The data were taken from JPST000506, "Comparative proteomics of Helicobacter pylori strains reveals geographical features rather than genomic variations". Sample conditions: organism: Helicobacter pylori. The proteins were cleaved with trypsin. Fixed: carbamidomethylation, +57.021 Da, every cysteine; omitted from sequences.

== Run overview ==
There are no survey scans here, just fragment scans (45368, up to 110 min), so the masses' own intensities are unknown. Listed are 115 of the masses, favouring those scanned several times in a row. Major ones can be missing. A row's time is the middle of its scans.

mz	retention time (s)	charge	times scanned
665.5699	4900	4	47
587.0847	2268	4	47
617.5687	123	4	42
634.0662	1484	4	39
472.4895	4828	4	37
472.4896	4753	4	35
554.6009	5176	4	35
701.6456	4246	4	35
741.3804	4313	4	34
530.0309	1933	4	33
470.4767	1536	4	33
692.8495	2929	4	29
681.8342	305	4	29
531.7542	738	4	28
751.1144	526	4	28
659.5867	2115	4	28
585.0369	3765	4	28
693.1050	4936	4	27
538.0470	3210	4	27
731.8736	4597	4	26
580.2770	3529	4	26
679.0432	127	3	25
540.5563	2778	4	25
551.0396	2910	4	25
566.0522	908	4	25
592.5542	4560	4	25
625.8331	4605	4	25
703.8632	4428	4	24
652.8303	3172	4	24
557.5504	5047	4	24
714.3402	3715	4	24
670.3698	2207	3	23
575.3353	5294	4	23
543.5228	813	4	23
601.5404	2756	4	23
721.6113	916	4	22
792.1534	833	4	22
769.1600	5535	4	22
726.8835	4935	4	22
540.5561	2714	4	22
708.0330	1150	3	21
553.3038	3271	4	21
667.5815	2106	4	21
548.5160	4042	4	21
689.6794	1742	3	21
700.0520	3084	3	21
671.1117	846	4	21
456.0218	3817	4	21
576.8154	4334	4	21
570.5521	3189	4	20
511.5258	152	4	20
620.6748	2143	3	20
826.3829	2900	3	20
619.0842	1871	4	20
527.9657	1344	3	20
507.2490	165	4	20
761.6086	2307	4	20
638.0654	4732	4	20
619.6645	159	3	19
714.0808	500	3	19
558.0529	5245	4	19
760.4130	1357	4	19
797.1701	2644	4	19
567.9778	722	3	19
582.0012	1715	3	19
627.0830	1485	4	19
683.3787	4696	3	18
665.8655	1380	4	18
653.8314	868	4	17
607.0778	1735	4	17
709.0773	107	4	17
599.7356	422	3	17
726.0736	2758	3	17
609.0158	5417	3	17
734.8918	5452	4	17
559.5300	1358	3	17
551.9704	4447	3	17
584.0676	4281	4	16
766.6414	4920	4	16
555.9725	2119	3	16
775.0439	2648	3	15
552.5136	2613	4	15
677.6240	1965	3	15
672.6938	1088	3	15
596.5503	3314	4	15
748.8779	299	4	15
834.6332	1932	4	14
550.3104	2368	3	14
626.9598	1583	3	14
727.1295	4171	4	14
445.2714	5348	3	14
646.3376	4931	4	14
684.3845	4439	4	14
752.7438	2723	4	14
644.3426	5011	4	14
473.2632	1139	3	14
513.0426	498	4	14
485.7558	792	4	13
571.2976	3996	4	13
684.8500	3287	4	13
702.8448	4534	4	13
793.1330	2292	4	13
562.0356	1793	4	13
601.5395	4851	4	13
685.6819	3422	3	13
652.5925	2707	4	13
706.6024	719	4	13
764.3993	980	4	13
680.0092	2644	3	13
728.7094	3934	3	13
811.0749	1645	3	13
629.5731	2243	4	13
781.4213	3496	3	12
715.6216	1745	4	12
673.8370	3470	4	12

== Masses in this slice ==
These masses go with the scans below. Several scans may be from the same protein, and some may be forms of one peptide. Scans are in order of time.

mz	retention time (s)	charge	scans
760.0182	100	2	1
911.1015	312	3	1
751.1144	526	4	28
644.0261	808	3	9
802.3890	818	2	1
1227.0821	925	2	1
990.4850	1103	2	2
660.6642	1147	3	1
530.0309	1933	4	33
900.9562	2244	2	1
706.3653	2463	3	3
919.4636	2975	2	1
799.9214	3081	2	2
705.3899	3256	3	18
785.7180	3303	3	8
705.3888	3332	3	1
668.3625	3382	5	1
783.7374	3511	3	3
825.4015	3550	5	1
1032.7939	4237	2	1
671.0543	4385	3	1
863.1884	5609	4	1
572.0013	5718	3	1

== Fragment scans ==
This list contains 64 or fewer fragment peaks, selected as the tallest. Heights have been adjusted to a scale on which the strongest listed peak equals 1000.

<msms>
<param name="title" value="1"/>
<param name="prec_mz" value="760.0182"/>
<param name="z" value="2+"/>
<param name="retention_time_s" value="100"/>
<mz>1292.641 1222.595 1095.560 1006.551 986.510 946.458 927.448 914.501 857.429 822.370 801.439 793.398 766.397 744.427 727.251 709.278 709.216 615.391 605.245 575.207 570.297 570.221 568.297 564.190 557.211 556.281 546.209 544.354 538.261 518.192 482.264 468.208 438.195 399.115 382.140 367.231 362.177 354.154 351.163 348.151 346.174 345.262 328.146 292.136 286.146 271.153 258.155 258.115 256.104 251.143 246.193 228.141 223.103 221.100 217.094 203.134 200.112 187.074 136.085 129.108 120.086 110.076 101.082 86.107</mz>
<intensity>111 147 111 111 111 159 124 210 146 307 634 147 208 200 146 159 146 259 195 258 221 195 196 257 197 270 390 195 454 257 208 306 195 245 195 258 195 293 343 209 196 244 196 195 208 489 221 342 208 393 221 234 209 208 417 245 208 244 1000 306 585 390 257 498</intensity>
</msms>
Annotation: nothing assigned
Rank 1: no reliable match

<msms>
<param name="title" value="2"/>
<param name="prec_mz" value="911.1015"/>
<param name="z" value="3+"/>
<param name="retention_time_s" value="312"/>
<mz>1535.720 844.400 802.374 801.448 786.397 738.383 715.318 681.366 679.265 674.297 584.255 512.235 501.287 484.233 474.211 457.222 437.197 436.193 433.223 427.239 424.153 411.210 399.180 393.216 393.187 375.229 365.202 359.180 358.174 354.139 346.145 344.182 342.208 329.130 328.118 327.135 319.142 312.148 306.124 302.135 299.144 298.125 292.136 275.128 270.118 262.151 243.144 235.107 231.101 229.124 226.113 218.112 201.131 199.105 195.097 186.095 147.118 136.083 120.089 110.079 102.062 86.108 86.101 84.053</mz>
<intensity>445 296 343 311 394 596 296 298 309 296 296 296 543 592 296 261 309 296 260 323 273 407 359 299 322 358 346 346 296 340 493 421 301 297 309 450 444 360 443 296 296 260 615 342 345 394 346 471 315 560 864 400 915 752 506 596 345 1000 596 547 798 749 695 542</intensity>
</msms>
Annotation: nothing assigned
Rank 1: no peptide assigned

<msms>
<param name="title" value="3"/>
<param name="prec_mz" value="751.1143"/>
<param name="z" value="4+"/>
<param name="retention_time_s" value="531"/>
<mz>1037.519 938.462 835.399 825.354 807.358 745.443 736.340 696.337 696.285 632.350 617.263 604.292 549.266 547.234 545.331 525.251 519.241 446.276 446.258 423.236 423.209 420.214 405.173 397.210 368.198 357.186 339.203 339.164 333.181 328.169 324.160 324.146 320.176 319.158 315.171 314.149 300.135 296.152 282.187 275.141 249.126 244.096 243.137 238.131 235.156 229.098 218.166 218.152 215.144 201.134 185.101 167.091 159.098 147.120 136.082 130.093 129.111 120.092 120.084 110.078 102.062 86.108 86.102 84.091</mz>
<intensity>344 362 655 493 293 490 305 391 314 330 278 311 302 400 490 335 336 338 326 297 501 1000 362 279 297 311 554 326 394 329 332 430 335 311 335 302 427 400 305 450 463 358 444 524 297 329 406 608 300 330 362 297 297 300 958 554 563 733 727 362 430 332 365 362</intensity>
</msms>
Annotation:
| m/z | ion |
|---|---|
| 218.152 | y2 +AK |
| 333.181 | y3 +D |
| 167.091 | y3^2 |
| 446.258 | y4 +L |
| 545.331 | y5 +V |
| 632.350 | y6 +S |
| 745.443 | y7 +L |
| 229.098 | b3 +GGN |
| 300.135 | b4 +A |
| 736.340 | b7 +IWH |
| 835.399 | b8 +V |
| 315.171 | y3-H2O |
Rank 1: GGNAIWHVPCFAAFPSATENELSVLDAK
Chance of being right: 90%
Protein: NADP-specific glutamate dehydrogenase (gdhA, Q9ZKD8)

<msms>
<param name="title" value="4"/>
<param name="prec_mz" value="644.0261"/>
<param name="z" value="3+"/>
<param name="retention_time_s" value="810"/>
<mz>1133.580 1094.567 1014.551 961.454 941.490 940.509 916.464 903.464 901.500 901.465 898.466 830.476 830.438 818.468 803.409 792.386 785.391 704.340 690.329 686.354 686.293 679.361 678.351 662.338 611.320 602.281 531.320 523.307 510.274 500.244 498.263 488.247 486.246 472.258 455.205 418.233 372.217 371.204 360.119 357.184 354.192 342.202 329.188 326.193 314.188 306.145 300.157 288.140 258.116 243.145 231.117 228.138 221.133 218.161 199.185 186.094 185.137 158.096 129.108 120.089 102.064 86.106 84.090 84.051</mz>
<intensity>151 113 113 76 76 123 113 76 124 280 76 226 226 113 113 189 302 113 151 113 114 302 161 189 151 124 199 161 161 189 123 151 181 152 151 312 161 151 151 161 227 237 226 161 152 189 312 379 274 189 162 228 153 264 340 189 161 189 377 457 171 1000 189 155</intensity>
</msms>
Annotation:
| m/z | ion |
|---|---|
| 418.233 | y4 |
| 531.320 | y5 +L |
| 830.476 | y8 +GEI |
| 901.500 | y9 +A |
| 306.145 | b3 +FTG |
| 704.340 | b8 |
| 803.409 | b9 +V |
| 916.464 | b10 +L |
| 329.188 | y3-H2O |
| 314.188 | y6-NH3^2 |
| 231.117 | b2-H2O |
| 288.140 | b3-H2O |
| 785.391 | b9-H2O |
| 898.466 | b10-H2O |
| 221.133 | a2 |
| 300.157 | internal GEI |
Rank 1: FTGVGGQGVLLAGEILAEAK
Chance of being right: 90%
Protein: SUBUNIT OF 2-OXOGLUTARATE OXIDOREDUCTASE (oorC, Q9ZLN9)

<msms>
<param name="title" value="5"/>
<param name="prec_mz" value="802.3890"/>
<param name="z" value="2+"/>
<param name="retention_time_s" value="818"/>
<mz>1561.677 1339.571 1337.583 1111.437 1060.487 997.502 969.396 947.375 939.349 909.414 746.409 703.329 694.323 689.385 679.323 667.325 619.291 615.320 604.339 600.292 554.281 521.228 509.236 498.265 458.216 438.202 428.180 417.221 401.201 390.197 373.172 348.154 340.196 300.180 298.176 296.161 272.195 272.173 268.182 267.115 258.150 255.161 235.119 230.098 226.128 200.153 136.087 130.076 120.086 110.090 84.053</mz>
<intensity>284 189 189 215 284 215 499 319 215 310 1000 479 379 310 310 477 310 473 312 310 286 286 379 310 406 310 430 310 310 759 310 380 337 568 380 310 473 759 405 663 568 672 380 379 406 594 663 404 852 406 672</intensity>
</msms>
Annotation: nothing assigned
Rank 1: not identified

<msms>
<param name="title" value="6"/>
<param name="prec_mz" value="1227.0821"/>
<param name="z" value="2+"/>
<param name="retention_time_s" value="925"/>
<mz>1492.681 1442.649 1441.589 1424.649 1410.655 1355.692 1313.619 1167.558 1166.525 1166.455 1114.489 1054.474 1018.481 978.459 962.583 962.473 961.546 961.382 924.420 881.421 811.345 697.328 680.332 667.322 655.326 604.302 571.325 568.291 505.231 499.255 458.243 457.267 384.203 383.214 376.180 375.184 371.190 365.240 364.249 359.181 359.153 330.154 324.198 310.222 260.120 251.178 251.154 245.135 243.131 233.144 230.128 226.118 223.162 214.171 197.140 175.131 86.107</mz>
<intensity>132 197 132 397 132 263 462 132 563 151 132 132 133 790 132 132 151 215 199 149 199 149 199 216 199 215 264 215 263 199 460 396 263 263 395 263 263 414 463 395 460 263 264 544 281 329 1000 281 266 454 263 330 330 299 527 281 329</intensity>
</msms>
Annotation:
| m/z | ion |
|---|---|
| 457.267 | y4 |
| 604.302 | y5 +F |
| 881.421 | y7 +NY |
| 978.459 | y8 +P |
| 1166.525 | y10 +GM |
| 1313.619 | y11 +F |
| 359.153 | b3 +TEQ |
| 571.325 | b5 +VL |
| 383.214 | y3-NH3 |
| 1424.649 | y12-NH3 |
| 1167.558 | y20-H2O^2 |
| 371.190 | internal LEQ |
Rank 1: TEQVLEQIAQFGMPNYFGPQR
Chance of being right: 90%
Protein: tRNA pseudouridine synthase D (truD, A0ABD7CD55)

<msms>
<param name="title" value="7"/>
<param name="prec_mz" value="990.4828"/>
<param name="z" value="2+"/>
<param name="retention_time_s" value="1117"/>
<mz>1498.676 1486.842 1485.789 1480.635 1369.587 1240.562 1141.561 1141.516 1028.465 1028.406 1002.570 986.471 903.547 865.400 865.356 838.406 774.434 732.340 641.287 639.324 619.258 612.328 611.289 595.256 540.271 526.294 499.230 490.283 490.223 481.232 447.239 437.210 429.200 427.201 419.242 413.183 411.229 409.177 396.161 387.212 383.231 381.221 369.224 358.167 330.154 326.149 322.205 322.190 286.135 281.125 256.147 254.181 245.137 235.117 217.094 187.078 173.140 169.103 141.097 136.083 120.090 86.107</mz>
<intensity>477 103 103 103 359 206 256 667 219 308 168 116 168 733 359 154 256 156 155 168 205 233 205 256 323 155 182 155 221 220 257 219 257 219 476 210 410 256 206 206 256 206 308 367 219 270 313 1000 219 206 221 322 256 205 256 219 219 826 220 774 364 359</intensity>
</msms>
Annotation:
| m/z | ion |
|---|---|
| 322.190 | y2 +FR |
| 437.210 | y3 +D |
| 865.400 | y7 |
| 1028.465 | y8 +Y |
| 1141.516 | y9 +L |
| 1240.562 | y10 +V |
| 1498.676 | y12 +EE |
| 369.224 | b4 |
| 1480.635 | y12-H2O |
| 358.167 | internal EEV |
| 411.229 | internal PAIE |
| 540.271 | internal PAIEE |
Rank 1: LSPAIEEVLYPAMEDFR
Chance of being right: 99%
Protein: Holliday junction branch migration complex subunit RuvB (ruvB, Q9ZM57)

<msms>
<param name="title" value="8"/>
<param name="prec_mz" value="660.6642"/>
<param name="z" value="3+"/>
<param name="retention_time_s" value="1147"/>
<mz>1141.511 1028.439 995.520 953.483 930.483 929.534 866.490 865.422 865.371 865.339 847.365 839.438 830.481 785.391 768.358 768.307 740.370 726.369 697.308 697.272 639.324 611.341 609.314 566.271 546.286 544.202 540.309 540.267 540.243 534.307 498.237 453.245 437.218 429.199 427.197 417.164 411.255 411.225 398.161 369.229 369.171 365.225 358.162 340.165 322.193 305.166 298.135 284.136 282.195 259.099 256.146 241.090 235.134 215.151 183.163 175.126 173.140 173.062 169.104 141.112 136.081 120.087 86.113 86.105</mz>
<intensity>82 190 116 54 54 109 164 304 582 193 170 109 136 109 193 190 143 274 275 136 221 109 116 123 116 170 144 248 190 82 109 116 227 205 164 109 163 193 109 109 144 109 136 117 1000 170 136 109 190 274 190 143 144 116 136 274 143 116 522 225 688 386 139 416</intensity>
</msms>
Same neutral mass as scan 7, in a different charge state and at about the same time. Shared peaks include that scan's y2, y3 and y9.
Annotation:
| m/z | ion |
|---|---|
| 322.193 | y2 +FR |
| 437.218 | y3 +D |
| 566.271 | y4 +E |
| 697.308 | y5 +M |
| 768.358 | y6 +A |
| 865.371 | y7 +P |
| 1028.439 | y8 +Y |
| 1141.511 | y9 +L |
| 611.341 | b6 |
| 740.370 | b7 +E |
| 839.438 | b8 +V |
| 305.166 | y2-NH3 |
| 847.365 | y7-H2O |
| 358.162 | internal EEV |
| 411.225 | internal PAIE |
| 540.267 | internal PAIEE |
| 544.202 | internal PAMED |
Rank 1: LSPAIEEVLYPAMEDFR
Chance of being right: 99%
Protein: Holliday junction branch migration complex subunit RuvB (ruvB, Q9ZM57)

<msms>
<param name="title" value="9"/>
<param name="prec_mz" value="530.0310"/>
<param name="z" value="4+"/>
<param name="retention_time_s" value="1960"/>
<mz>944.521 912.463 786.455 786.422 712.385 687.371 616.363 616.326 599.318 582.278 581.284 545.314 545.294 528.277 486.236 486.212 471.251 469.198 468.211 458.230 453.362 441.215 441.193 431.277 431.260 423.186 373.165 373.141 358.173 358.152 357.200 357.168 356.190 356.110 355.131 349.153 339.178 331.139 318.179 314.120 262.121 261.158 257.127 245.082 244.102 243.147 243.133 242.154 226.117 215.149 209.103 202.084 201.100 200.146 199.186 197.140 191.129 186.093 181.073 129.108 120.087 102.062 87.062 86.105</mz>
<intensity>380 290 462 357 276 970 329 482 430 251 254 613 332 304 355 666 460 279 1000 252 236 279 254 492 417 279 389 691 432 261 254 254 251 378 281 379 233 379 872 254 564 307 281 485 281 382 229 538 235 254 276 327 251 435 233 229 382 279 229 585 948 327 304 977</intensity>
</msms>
Annotation:
| m/z | ion |
|---|---|
| 261.158 | y2 +NK |
| 318.179 | y3 +G |
| 431.260 | y4 +I |
| 545.314 | y5 +N |
| 616.326 | y6 +A |
| 687.371 | y7 +A |
| 786.455 | y8 +V |
| 944.521 | y10 +SA |
| 244.102 | b2 +QD |
| 373.141 | b3 +E |
| 486.212 | b4 +L |
| 599.318 | b5 +L |
| 712.385 | b6 +L |
| 912.463 | b8 +EA |
| 243.147 | y2-H2O |
| 528.277 | y5-NH3 |
| 355.131 | b3-H2O |
| 356.110 | b3-NH3 |
| 468.211 | b4-H2O |
| 469.198 | b4-NH3 |
| 581.284 | b5-H2O |
| 582.278 | b5-NH3 |
| 458.230 | a4 |
| 242.154 | internal AVA |
| 257.127 | internal AAN |
| 331.139 | internal FNS-H2O |
| 349.153 | internal FNS |
| 356.190 | internal VAAN |
| 471.251 | internal DELL |
Rank 1: QDELLLEAFNSAVAANIGNK
Chance of being right: 99%
Protein: Adhesin (alpA, A0PAQ8)

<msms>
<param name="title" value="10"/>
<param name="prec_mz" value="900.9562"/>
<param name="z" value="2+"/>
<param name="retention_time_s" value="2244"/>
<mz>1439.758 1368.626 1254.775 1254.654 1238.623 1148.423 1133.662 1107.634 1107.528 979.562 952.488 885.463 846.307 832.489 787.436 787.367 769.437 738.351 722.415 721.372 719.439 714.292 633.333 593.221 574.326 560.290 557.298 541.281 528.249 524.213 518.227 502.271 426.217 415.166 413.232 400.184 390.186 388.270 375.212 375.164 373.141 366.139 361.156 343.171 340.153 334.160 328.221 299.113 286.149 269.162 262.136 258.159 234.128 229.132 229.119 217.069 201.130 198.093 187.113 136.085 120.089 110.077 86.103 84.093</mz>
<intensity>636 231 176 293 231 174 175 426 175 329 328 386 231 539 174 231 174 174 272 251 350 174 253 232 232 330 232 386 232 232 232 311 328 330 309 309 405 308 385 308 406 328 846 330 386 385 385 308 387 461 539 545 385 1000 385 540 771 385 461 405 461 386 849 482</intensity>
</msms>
Annotation: nothing assigned
Rank 1: unknown

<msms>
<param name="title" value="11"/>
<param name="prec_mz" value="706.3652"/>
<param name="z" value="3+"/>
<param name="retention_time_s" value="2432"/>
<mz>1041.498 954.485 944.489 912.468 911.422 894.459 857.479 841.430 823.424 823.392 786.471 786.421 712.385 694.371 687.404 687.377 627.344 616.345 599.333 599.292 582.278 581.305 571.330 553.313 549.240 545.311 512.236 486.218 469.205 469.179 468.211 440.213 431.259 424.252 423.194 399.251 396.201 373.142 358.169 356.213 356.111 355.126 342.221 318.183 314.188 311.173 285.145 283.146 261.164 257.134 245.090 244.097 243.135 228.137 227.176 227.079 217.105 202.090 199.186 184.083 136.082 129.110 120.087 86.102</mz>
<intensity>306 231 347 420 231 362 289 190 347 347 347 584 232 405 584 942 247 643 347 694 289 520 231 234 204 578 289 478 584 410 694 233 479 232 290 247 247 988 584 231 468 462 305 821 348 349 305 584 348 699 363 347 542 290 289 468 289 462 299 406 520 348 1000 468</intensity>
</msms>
Same neutral mass as scan 9, at another charge, but 8 min later. The peaks in common include that scan's b6, b8, y2, y3, y4, y5, y7 and y8.
Annotation:
| m/z | ion |
|---|---|
| 261.164 | y2 +NK |
| 318.183 | y3 +G |
| 431.259 | y4 +I |
| 545.311 | y5 +N |
| 616.345 | y6 +A |
| 687.377 | y7 +A |
| 786.471 | y8 +V |
| 857.479 | y9 +A |
| 944.489 | y10 +S |
| 244.097 | b2 +QD |
| 373.142 | b3 +E |
| 486.218 | b4 +L |
| 599.292 | b5 +L |
| 712.385 | b6 +L |
| 841.430 | b7 +E |
| 912.468 | b8 +A |
| 599.333 | y6-NH3 |
| 355.126 | b3-H2O |
| 356.111 | b3-NH3 |
| 468.211 | b4-H2O |
| 469.205 | b4-NH3 |
| 581.305 | b5-H2O |
| 582.278 | b5-NH3 |
| 694.371 | b6-H2O |
| 823.424 | b7-H2O |
| 894.459 | b8-H2O |
| 1041.498 | b9-H2O |
| 227.176 | internal LL |
| 228.137 | internal NI |
| 243.135 | internal EL |
| 356.213 | internal ELL |
Rank 1: QDELLLEAFNSAVAANIGNK
Chance of being right: 99%
Protein: Adhesin (alpA, A0PAQ8)

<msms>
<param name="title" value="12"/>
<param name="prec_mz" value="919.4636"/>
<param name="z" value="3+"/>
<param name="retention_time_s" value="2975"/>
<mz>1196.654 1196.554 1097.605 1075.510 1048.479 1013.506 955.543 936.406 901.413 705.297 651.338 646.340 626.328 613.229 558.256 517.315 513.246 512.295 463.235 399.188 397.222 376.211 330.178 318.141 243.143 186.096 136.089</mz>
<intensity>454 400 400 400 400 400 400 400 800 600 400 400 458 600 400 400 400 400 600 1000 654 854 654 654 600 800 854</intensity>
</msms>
Annotation: nothing assigned
Rank 1: unassigned

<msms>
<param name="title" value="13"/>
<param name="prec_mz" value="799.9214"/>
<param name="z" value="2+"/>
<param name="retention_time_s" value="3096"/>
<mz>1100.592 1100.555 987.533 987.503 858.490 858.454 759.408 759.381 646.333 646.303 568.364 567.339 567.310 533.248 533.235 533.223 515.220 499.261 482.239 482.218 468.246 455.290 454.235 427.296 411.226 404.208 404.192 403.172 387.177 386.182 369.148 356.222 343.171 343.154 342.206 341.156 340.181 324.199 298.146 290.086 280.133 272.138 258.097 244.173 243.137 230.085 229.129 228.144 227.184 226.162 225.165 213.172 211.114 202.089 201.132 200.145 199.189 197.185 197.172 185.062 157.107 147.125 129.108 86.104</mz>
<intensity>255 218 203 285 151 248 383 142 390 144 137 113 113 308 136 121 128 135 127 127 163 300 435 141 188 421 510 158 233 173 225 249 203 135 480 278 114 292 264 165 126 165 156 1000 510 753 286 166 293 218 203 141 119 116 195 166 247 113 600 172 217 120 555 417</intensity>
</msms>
Annotation:
| m/z | ion |
|---|---|
| 244.173 | y2 +PK |
| 404.192 | y3 +C |
| 533.235 | y4 +E |
| 646.333 | y5 +L |
| 759.408 | y6 +L |
| 858.490 | y7 +V |
| 987.503 | y8 +E |
| 1100.592 | y9 +L |
| 386.182 | b4 |
| 499.261 | b5 +L |
| 387.177 | y3-NH3 |
| 515.220 | y4-H2O |
| 369.148 | b4-NH3 |
| 482.218 | b5-NH3 |
| 129.108 | a2 |
| 324.199 | internal LEV-H2O |
| 342.206 | internal LEV |
| 356.222 | internal LLE |
| 403.172 | internal LEC |
| 455.290 | internal LLEV |
Rank 1: GVDNLLEVLLECPK
Chance of being right: 99%
Protein: a variant or close relative of 4-hydroxy-tetrahydrodipicolinate reductase (dapB, A0AB73QD39)

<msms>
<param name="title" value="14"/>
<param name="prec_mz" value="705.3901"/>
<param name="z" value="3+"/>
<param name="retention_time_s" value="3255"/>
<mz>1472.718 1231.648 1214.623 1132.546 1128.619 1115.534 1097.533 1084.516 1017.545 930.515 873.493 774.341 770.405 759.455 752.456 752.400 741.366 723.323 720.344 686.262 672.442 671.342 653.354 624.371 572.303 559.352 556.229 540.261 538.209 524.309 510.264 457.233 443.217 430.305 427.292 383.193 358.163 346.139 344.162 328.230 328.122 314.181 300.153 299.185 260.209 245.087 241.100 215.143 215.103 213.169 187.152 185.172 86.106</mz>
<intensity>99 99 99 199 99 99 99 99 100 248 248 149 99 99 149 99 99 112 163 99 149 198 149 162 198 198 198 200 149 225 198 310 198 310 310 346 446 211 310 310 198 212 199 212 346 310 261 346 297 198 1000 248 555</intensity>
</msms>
Annotation:
| m/z | ion |
|---|---|
| 430.305 | y4 |
| 559.352 | y5 +E |
| 672.442 | y6 +L |
| 759.455 | y7 +S |
| 873.493 | y8 +N |
| 930.515 | y9 +G |
| 1017.545 | y10 +S |
| 1132.546 | y11 +D |
| 1231.648 | y12 +V |
| 215.143 | b2 +TI |
| 328.230 | b3 +L |
| 427.292 | b4 +V |
| 770.405 | b7 +VDE |
| 1115.534 | y11-NH3 |
| 1214.623 | y12-NH3 |
| 752.400 | b7-H2O |
| 300.153 | internal EAV |
| 346.139 | internal SGNS |
| 358.163 | internal DEI |
| 443.217 | internal VVDE |
| 457.233 | internal VDEI |
Rank 1: TILVVDEIVDSGNSLEAVLK
Chance of being right: 99%
Protein: Phosphoribosyltransferase (C2842_03750, A0AAC8N0C5)

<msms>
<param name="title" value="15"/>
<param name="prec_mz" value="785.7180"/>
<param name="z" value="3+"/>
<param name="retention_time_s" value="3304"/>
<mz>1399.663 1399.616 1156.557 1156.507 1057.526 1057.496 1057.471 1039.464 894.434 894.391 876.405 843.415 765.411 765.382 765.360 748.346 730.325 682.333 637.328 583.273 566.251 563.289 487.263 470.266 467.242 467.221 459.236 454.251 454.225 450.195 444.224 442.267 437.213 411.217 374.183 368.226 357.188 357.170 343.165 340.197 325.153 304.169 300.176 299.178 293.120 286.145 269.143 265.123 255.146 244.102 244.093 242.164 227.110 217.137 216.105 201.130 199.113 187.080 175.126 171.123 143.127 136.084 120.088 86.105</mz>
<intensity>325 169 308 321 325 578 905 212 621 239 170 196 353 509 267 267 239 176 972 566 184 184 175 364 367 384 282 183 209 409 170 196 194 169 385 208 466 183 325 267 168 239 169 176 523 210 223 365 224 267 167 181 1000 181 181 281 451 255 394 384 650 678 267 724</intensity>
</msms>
Annotation:
| m/z | ion |
|---|---|
| 304.169 | y2 +ER |
| 467.221 | y3 +Y |
| 637.328 | y5 +GL |
| 765.382 | y6 +Q |
| 894.434 | y7 +E |
| 1057.496 | y8 +Y |
| 1156.557 | y9 +V |
| 1399.663 | y11 +NE |
| 357.170 | b4 |
| 470.266 | b5 +I |
| 843.415 | b8 +FPE |
| 286.145 | y2-H2O |
| 450.195 | y3-NH3 |
| 563.289 | y4-NH3 |
| 748.346 | y6-NH3 |
| 374.183 | y6-H2O^2 |
| 876.405 | y7-H2O |
| 1039.464 | y8-H2O |
| 442.267 | a5 |
| 325.153 | internal NEV-H2O |
| 343.165 | internal NEV |
| 454.225 | internal PEIN |
| 583.273 | internal PEINE |
| 682.333 | internal PEINEV |
Rank 1: GLADIFPEINEVYEQGLYER
Chance of being right: 99%
Protein: ParB/RepB/Spo0J family partition protein (F7218_06275, A0A1Q2Q781)

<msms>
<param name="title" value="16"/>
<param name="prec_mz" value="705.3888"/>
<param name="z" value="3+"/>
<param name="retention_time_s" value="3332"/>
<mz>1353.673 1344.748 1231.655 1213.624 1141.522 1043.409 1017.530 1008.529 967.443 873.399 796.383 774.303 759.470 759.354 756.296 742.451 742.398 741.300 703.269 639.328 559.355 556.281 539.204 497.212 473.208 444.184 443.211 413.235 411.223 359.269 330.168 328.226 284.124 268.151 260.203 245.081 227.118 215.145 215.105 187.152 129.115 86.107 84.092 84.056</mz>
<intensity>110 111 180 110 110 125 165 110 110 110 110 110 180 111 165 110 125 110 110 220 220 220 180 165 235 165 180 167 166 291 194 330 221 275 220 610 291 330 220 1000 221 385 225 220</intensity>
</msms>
The same precursor as scan 14. The peaks in common include scan 14's b2, b3, y5, y7, y10 and y12.
Annotation:
| m/z | ion |
|---|---|
| 260.203 | y2 +LK |
| 359.269 | y3 +V |
| 559.355 | y5 +EA |
| 759.470 | y7 +SL |
| 1017.530 | y10 +SGN |
| 1231.655 | y12 +VD |
| 1344.748 | y13 +I |
| 215.145 | b2 +TI |
| 328.226 | b3 +L |
| 742.451 | y7-NH3 |
| 1213.624 | y12-H2O |
| 187.152 | a2 |
| 330.168 | internal SLE |
Rank 1: TILVVDEIVDSGNSLEAVLK
Chance of being right: 90%
Protein: Phosphoribosyltransferase (C2842_03750, A0AAC8N0C5)

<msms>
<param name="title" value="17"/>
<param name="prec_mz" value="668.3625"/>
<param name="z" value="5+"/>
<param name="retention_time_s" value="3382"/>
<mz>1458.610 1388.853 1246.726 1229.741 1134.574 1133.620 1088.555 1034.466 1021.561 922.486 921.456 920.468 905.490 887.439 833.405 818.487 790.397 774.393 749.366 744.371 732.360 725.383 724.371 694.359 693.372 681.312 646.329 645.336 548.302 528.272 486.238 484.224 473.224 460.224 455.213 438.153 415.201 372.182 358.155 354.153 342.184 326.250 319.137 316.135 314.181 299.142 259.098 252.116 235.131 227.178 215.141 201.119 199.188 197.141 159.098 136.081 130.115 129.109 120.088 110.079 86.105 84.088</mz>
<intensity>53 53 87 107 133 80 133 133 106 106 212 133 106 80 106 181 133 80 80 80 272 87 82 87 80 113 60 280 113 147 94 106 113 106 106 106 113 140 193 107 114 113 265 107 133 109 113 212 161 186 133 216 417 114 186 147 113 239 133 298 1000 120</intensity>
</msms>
Annotation:
| m/z | ion |
|---|---|
| 790.397 | y6 |
| 1088.555 | y9 +PSN |
| 227.178 | b2 +LI |
| 326.250 | b3 +V |
| 818.487 | b7 |
| 905.490 | b8 +S |
| 1246.726 | b11 +LLD |
| 201.119 | y2-NH3 |
| 887.439 | y7-NH3 |
| 199.188 | a2 |
Rank 1: LIVLNHQSLLDIIYLEAYHPSNICWIAK isolated at M+1
Chance of being right: 80%
Protein: 1-acyl-sn-glycerol-3-phosphate acyltransferase (BIZ48_04395, A0A0K9MWE7), if the peptide is right

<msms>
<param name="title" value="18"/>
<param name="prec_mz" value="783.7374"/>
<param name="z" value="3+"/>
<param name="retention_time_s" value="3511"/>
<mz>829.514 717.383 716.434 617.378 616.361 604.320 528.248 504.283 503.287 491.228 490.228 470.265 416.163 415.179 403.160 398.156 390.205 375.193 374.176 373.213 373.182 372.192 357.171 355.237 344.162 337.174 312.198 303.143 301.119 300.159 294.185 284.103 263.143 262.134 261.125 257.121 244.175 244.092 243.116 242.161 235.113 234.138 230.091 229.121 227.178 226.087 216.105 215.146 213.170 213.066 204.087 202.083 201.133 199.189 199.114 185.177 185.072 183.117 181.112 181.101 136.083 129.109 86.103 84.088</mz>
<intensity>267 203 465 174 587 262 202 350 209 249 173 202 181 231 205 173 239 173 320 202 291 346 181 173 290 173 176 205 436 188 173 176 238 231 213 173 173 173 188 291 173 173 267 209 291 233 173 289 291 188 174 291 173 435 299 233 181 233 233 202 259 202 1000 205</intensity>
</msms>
Annotation: nothing assigned
Rank 1: none found

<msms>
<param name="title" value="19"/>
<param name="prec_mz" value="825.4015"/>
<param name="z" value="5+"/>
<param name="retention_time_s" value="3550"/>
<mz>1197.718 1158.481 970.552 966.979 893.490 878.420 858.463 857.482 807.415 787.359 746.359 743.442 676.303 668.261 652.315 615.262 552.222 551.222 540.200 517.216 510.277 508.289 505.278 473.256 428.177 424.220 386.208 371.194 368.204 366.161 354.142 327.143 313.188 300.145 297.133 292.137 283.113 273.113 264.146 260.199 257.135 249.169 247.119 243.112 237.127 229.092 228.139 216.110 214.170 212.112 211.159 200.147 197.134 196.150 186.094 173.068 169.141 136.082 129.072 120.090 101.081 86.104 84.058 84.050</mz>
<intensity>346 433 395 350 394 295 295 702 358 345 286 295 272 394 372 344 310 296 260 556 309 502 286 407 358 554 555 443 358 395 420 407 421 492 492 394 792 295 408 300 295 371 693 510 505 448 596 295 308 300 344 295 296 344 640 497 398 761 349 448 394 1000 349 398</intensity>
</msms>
Annotation:
| m/z | ion |
|---|---|
| 260.199 | y2 +LK |
| 743.442 | y7 |
| 857.482 | y8 +N |
| 970.552 | y9 +L |
| 1197.718 | y11 +NI |
| 273.113 | b3 +NGT |
Rank 1: NGTSGASGATGQNGQTYSEQAIQYLQGQQNILNNAANLLK
Chance of being right: 55%
Protein: a variant or close relative of Adhesin (alpA, A0PAQ8), if the peptide is right

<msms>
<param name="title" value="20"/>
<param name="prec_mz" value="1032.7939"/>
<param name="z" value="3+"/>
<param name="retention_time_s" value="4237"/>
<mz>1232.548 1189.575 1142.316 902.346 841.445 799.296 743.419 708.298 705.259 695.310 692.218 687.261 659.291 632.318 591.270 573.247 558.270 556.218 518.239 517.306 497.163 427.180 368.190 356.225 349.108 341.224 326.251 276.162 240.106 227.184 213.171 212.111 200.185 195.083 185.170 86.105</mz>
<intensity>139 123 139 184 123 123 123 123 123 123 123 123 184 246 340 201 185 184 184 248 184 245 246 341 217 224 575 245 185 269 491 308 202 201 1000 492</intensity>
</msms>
Annotation: nothing assigned
Rank 1: not identified

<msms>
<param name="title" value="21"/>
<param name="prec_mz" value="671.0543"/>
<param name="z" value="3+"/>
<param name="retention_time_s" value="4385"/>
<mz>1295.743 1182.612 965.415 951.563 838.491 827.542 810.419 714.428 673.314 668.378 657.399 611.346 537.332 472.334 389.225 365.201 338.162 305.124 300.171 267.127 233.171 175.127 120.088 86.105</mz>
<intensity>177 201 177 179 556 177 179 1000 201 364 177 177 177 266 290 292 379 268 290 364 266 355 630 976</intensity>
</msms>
Annotation:
| m/z | ion |
|---|---|
| 175.127 | y1 +R |
| 611.346 | y4 +HIW |
| 668.378 | y5 +G |
| 838.491 | y7 +GL |
| 951.563 | y8 +I |
| 1182.612 | y11 +GSS |
| 1295.743 | y12 +L |
| 300.171 | b3-H2O |
| 365.201 | internal GLGH |
Rank 1: LGFILATLGSSIGLGHIWR
Chance of being right: 90%
Protein: Sodium-dependent transporter (EGW01_00865, A0A3N5DC68)

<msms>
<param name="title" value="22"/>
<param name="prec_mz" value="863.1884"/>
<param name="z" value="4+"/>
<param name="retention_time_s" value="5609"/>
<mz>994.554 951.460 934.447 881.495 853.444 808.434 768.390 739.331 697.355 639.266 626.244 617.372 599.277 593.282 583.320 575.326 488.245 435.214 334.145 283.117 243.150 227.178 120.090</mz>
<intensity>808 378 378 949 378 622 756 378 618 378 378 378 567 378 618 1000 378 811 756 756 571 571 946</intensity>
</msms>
Annotation:
| m/z | ion |
|---|---|
| 575.326 | y5 |
| 808.434 | y15^2 |
| 334.145 | b3 +DAF |
| 697.355 | b6 +IIH |
| 768.390 | b7 +A |
| 881.495 | b8 +L |
| 994.554 | b9 +I |
| 227.178 | internal II |
| 626.244 | internal PYSYD |
Rank 1: DAFIIHALIPYSYDTIIMDLDSPAPTPPSFK isolated at M+1
Chance of being right: 60%
Protein: ABC transporter permease (HG562_01515, A0AAE7PA84), if the peptide is right

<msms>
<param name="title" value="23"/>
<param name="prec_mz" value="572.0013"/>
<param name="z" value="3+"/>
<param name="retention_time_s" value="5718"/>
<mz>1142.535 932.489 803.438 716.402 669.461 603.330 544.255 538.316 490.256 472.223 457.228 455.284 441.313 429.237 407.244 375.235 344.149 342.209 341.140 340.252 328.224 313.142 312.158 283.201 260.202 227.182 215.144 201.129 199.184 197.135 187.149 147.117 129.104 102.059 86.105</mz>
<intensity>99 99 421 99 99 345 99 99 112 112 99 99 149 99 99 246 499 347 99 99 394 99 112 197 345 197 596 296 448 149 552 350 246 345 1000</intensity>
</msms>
Annotation:
| m/z | ion |
|---|---|
| 147.117 | y1 +K |
| 260.202 | y2 +L |
| 375.235 | y3 +D |
| 490.256 | y4 +D |
| 603.330 | y5 +L |
| 716.402 | y6 +I |
| 803.438 | y7 +S |
| 932.489 | y8 +E |
| 538.316 | y14^3 |
| 215.144 | b2 +TL |
| 328.224 | b3 +L |
| 441.313 | b4 +I |
| 129.104 | y1-H2O |
| 472.223 | y4-H2O |
| 197.135 | b2-H2O |
| 187.149 | a2 |
| 199.184 | internal LL-CO |
| 201.129 | internal SI |
| 227.182 | internal LL |
| 342.209 | internal ILD |
| 344.149 | internal LDD |
| 429.237 | internal SILD |
| 455.284 | internal LILD |
| 457.228 | internal ILDD |
| 102.059 | imm. E |
Rank 1: TLLILDLESILDDLK
Chance of being right: 99%
Protein: Chemotaxis protein CheV3 (cheV3, O25154)

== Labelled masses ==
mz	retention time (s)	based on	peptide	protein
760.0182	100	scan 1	no label	-
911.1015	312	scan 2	no label	-
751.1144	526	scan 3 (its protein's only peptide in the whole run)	GGNAIWHVPCFAAFPSATENELSVLDAK	gdhA (rests on one peptide)
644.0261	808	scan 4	FTGVGGQGVLLAGEILAEAK	oorC
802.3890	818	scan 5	no label	-
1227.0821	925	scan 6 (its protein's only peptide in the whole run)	TEQVLEQIAQFGMPNYFGPQR	truD (rests on one peptide)
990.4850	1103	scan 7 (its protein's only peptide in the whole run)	LSPAIEEVLYPAMEDFR	ruvB (rests on one peptide)
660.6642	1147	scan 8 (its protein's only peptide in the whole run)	LSPAIEEVLYPAMEDFR	ruvB (rests on one peptide)
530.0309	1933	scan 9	QDELLLEAFNSAVAANIGNK	alpA
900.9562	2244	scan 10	no label	-
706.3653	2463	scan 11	QDELLLEAFNSAVAANIGNK	alpA
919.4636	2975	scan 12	no label	-
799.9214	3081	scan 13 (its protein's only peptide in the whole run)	GVDNLLEVLLECPK	a variant or close relative of dapB (rests on one peptide)
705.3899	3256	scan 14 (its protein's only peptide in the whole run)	TILVVDEIVDSGNSLEAVLK	Phosphoribosyltransferase (A0AAC8N0C5) (rests on one peptide)
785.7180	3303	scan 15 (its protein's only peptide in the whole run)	GLADIFPEINEVYEQGLYER	ParB/RepB/Spo0J family partition protein (A0A1Q2Q781) (rests on one peptide)
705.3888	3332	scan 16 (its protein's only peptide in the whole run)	TILVVDEIVDSGNSLEAVLK	Phosphoribosyltransferase (A0AAC8N0C5) (rests on one peptide)
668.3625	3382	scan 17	LIVLNHQSLLDIIYLEAYHPSNICWIAK isolated at M+1 (uncertain)	1-acyl-sn-glycerol-3-phosphate acyltransferase (A0A0K9MWE7), if the peptide is right
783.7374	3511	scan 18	no label	-
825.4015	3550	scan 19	NGTSGASGATGQNGQTYSEQAIQYLQGQQNILNNAANLLK (uncertain)	a variant or close relative of alpA, if the peptide is right
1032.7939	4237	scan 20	no label	-
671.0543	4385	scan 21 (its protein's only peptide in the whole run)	LGFILATLGSSIGLGHIWR	Sodium-dependent transporter (A0A3N5DC68) (rests on one peptide)
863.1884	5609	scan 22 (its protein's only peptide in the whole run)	DAFIIHALIPYSYDTIIMDLDSPAPTPPSFK isolated at M+1 (uncertain)	ABC transporter permease (A0AAE7PA84), if the peptide is right (rests on one peptide)
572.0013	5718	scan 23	TLLILDLESILDDLK	cheV3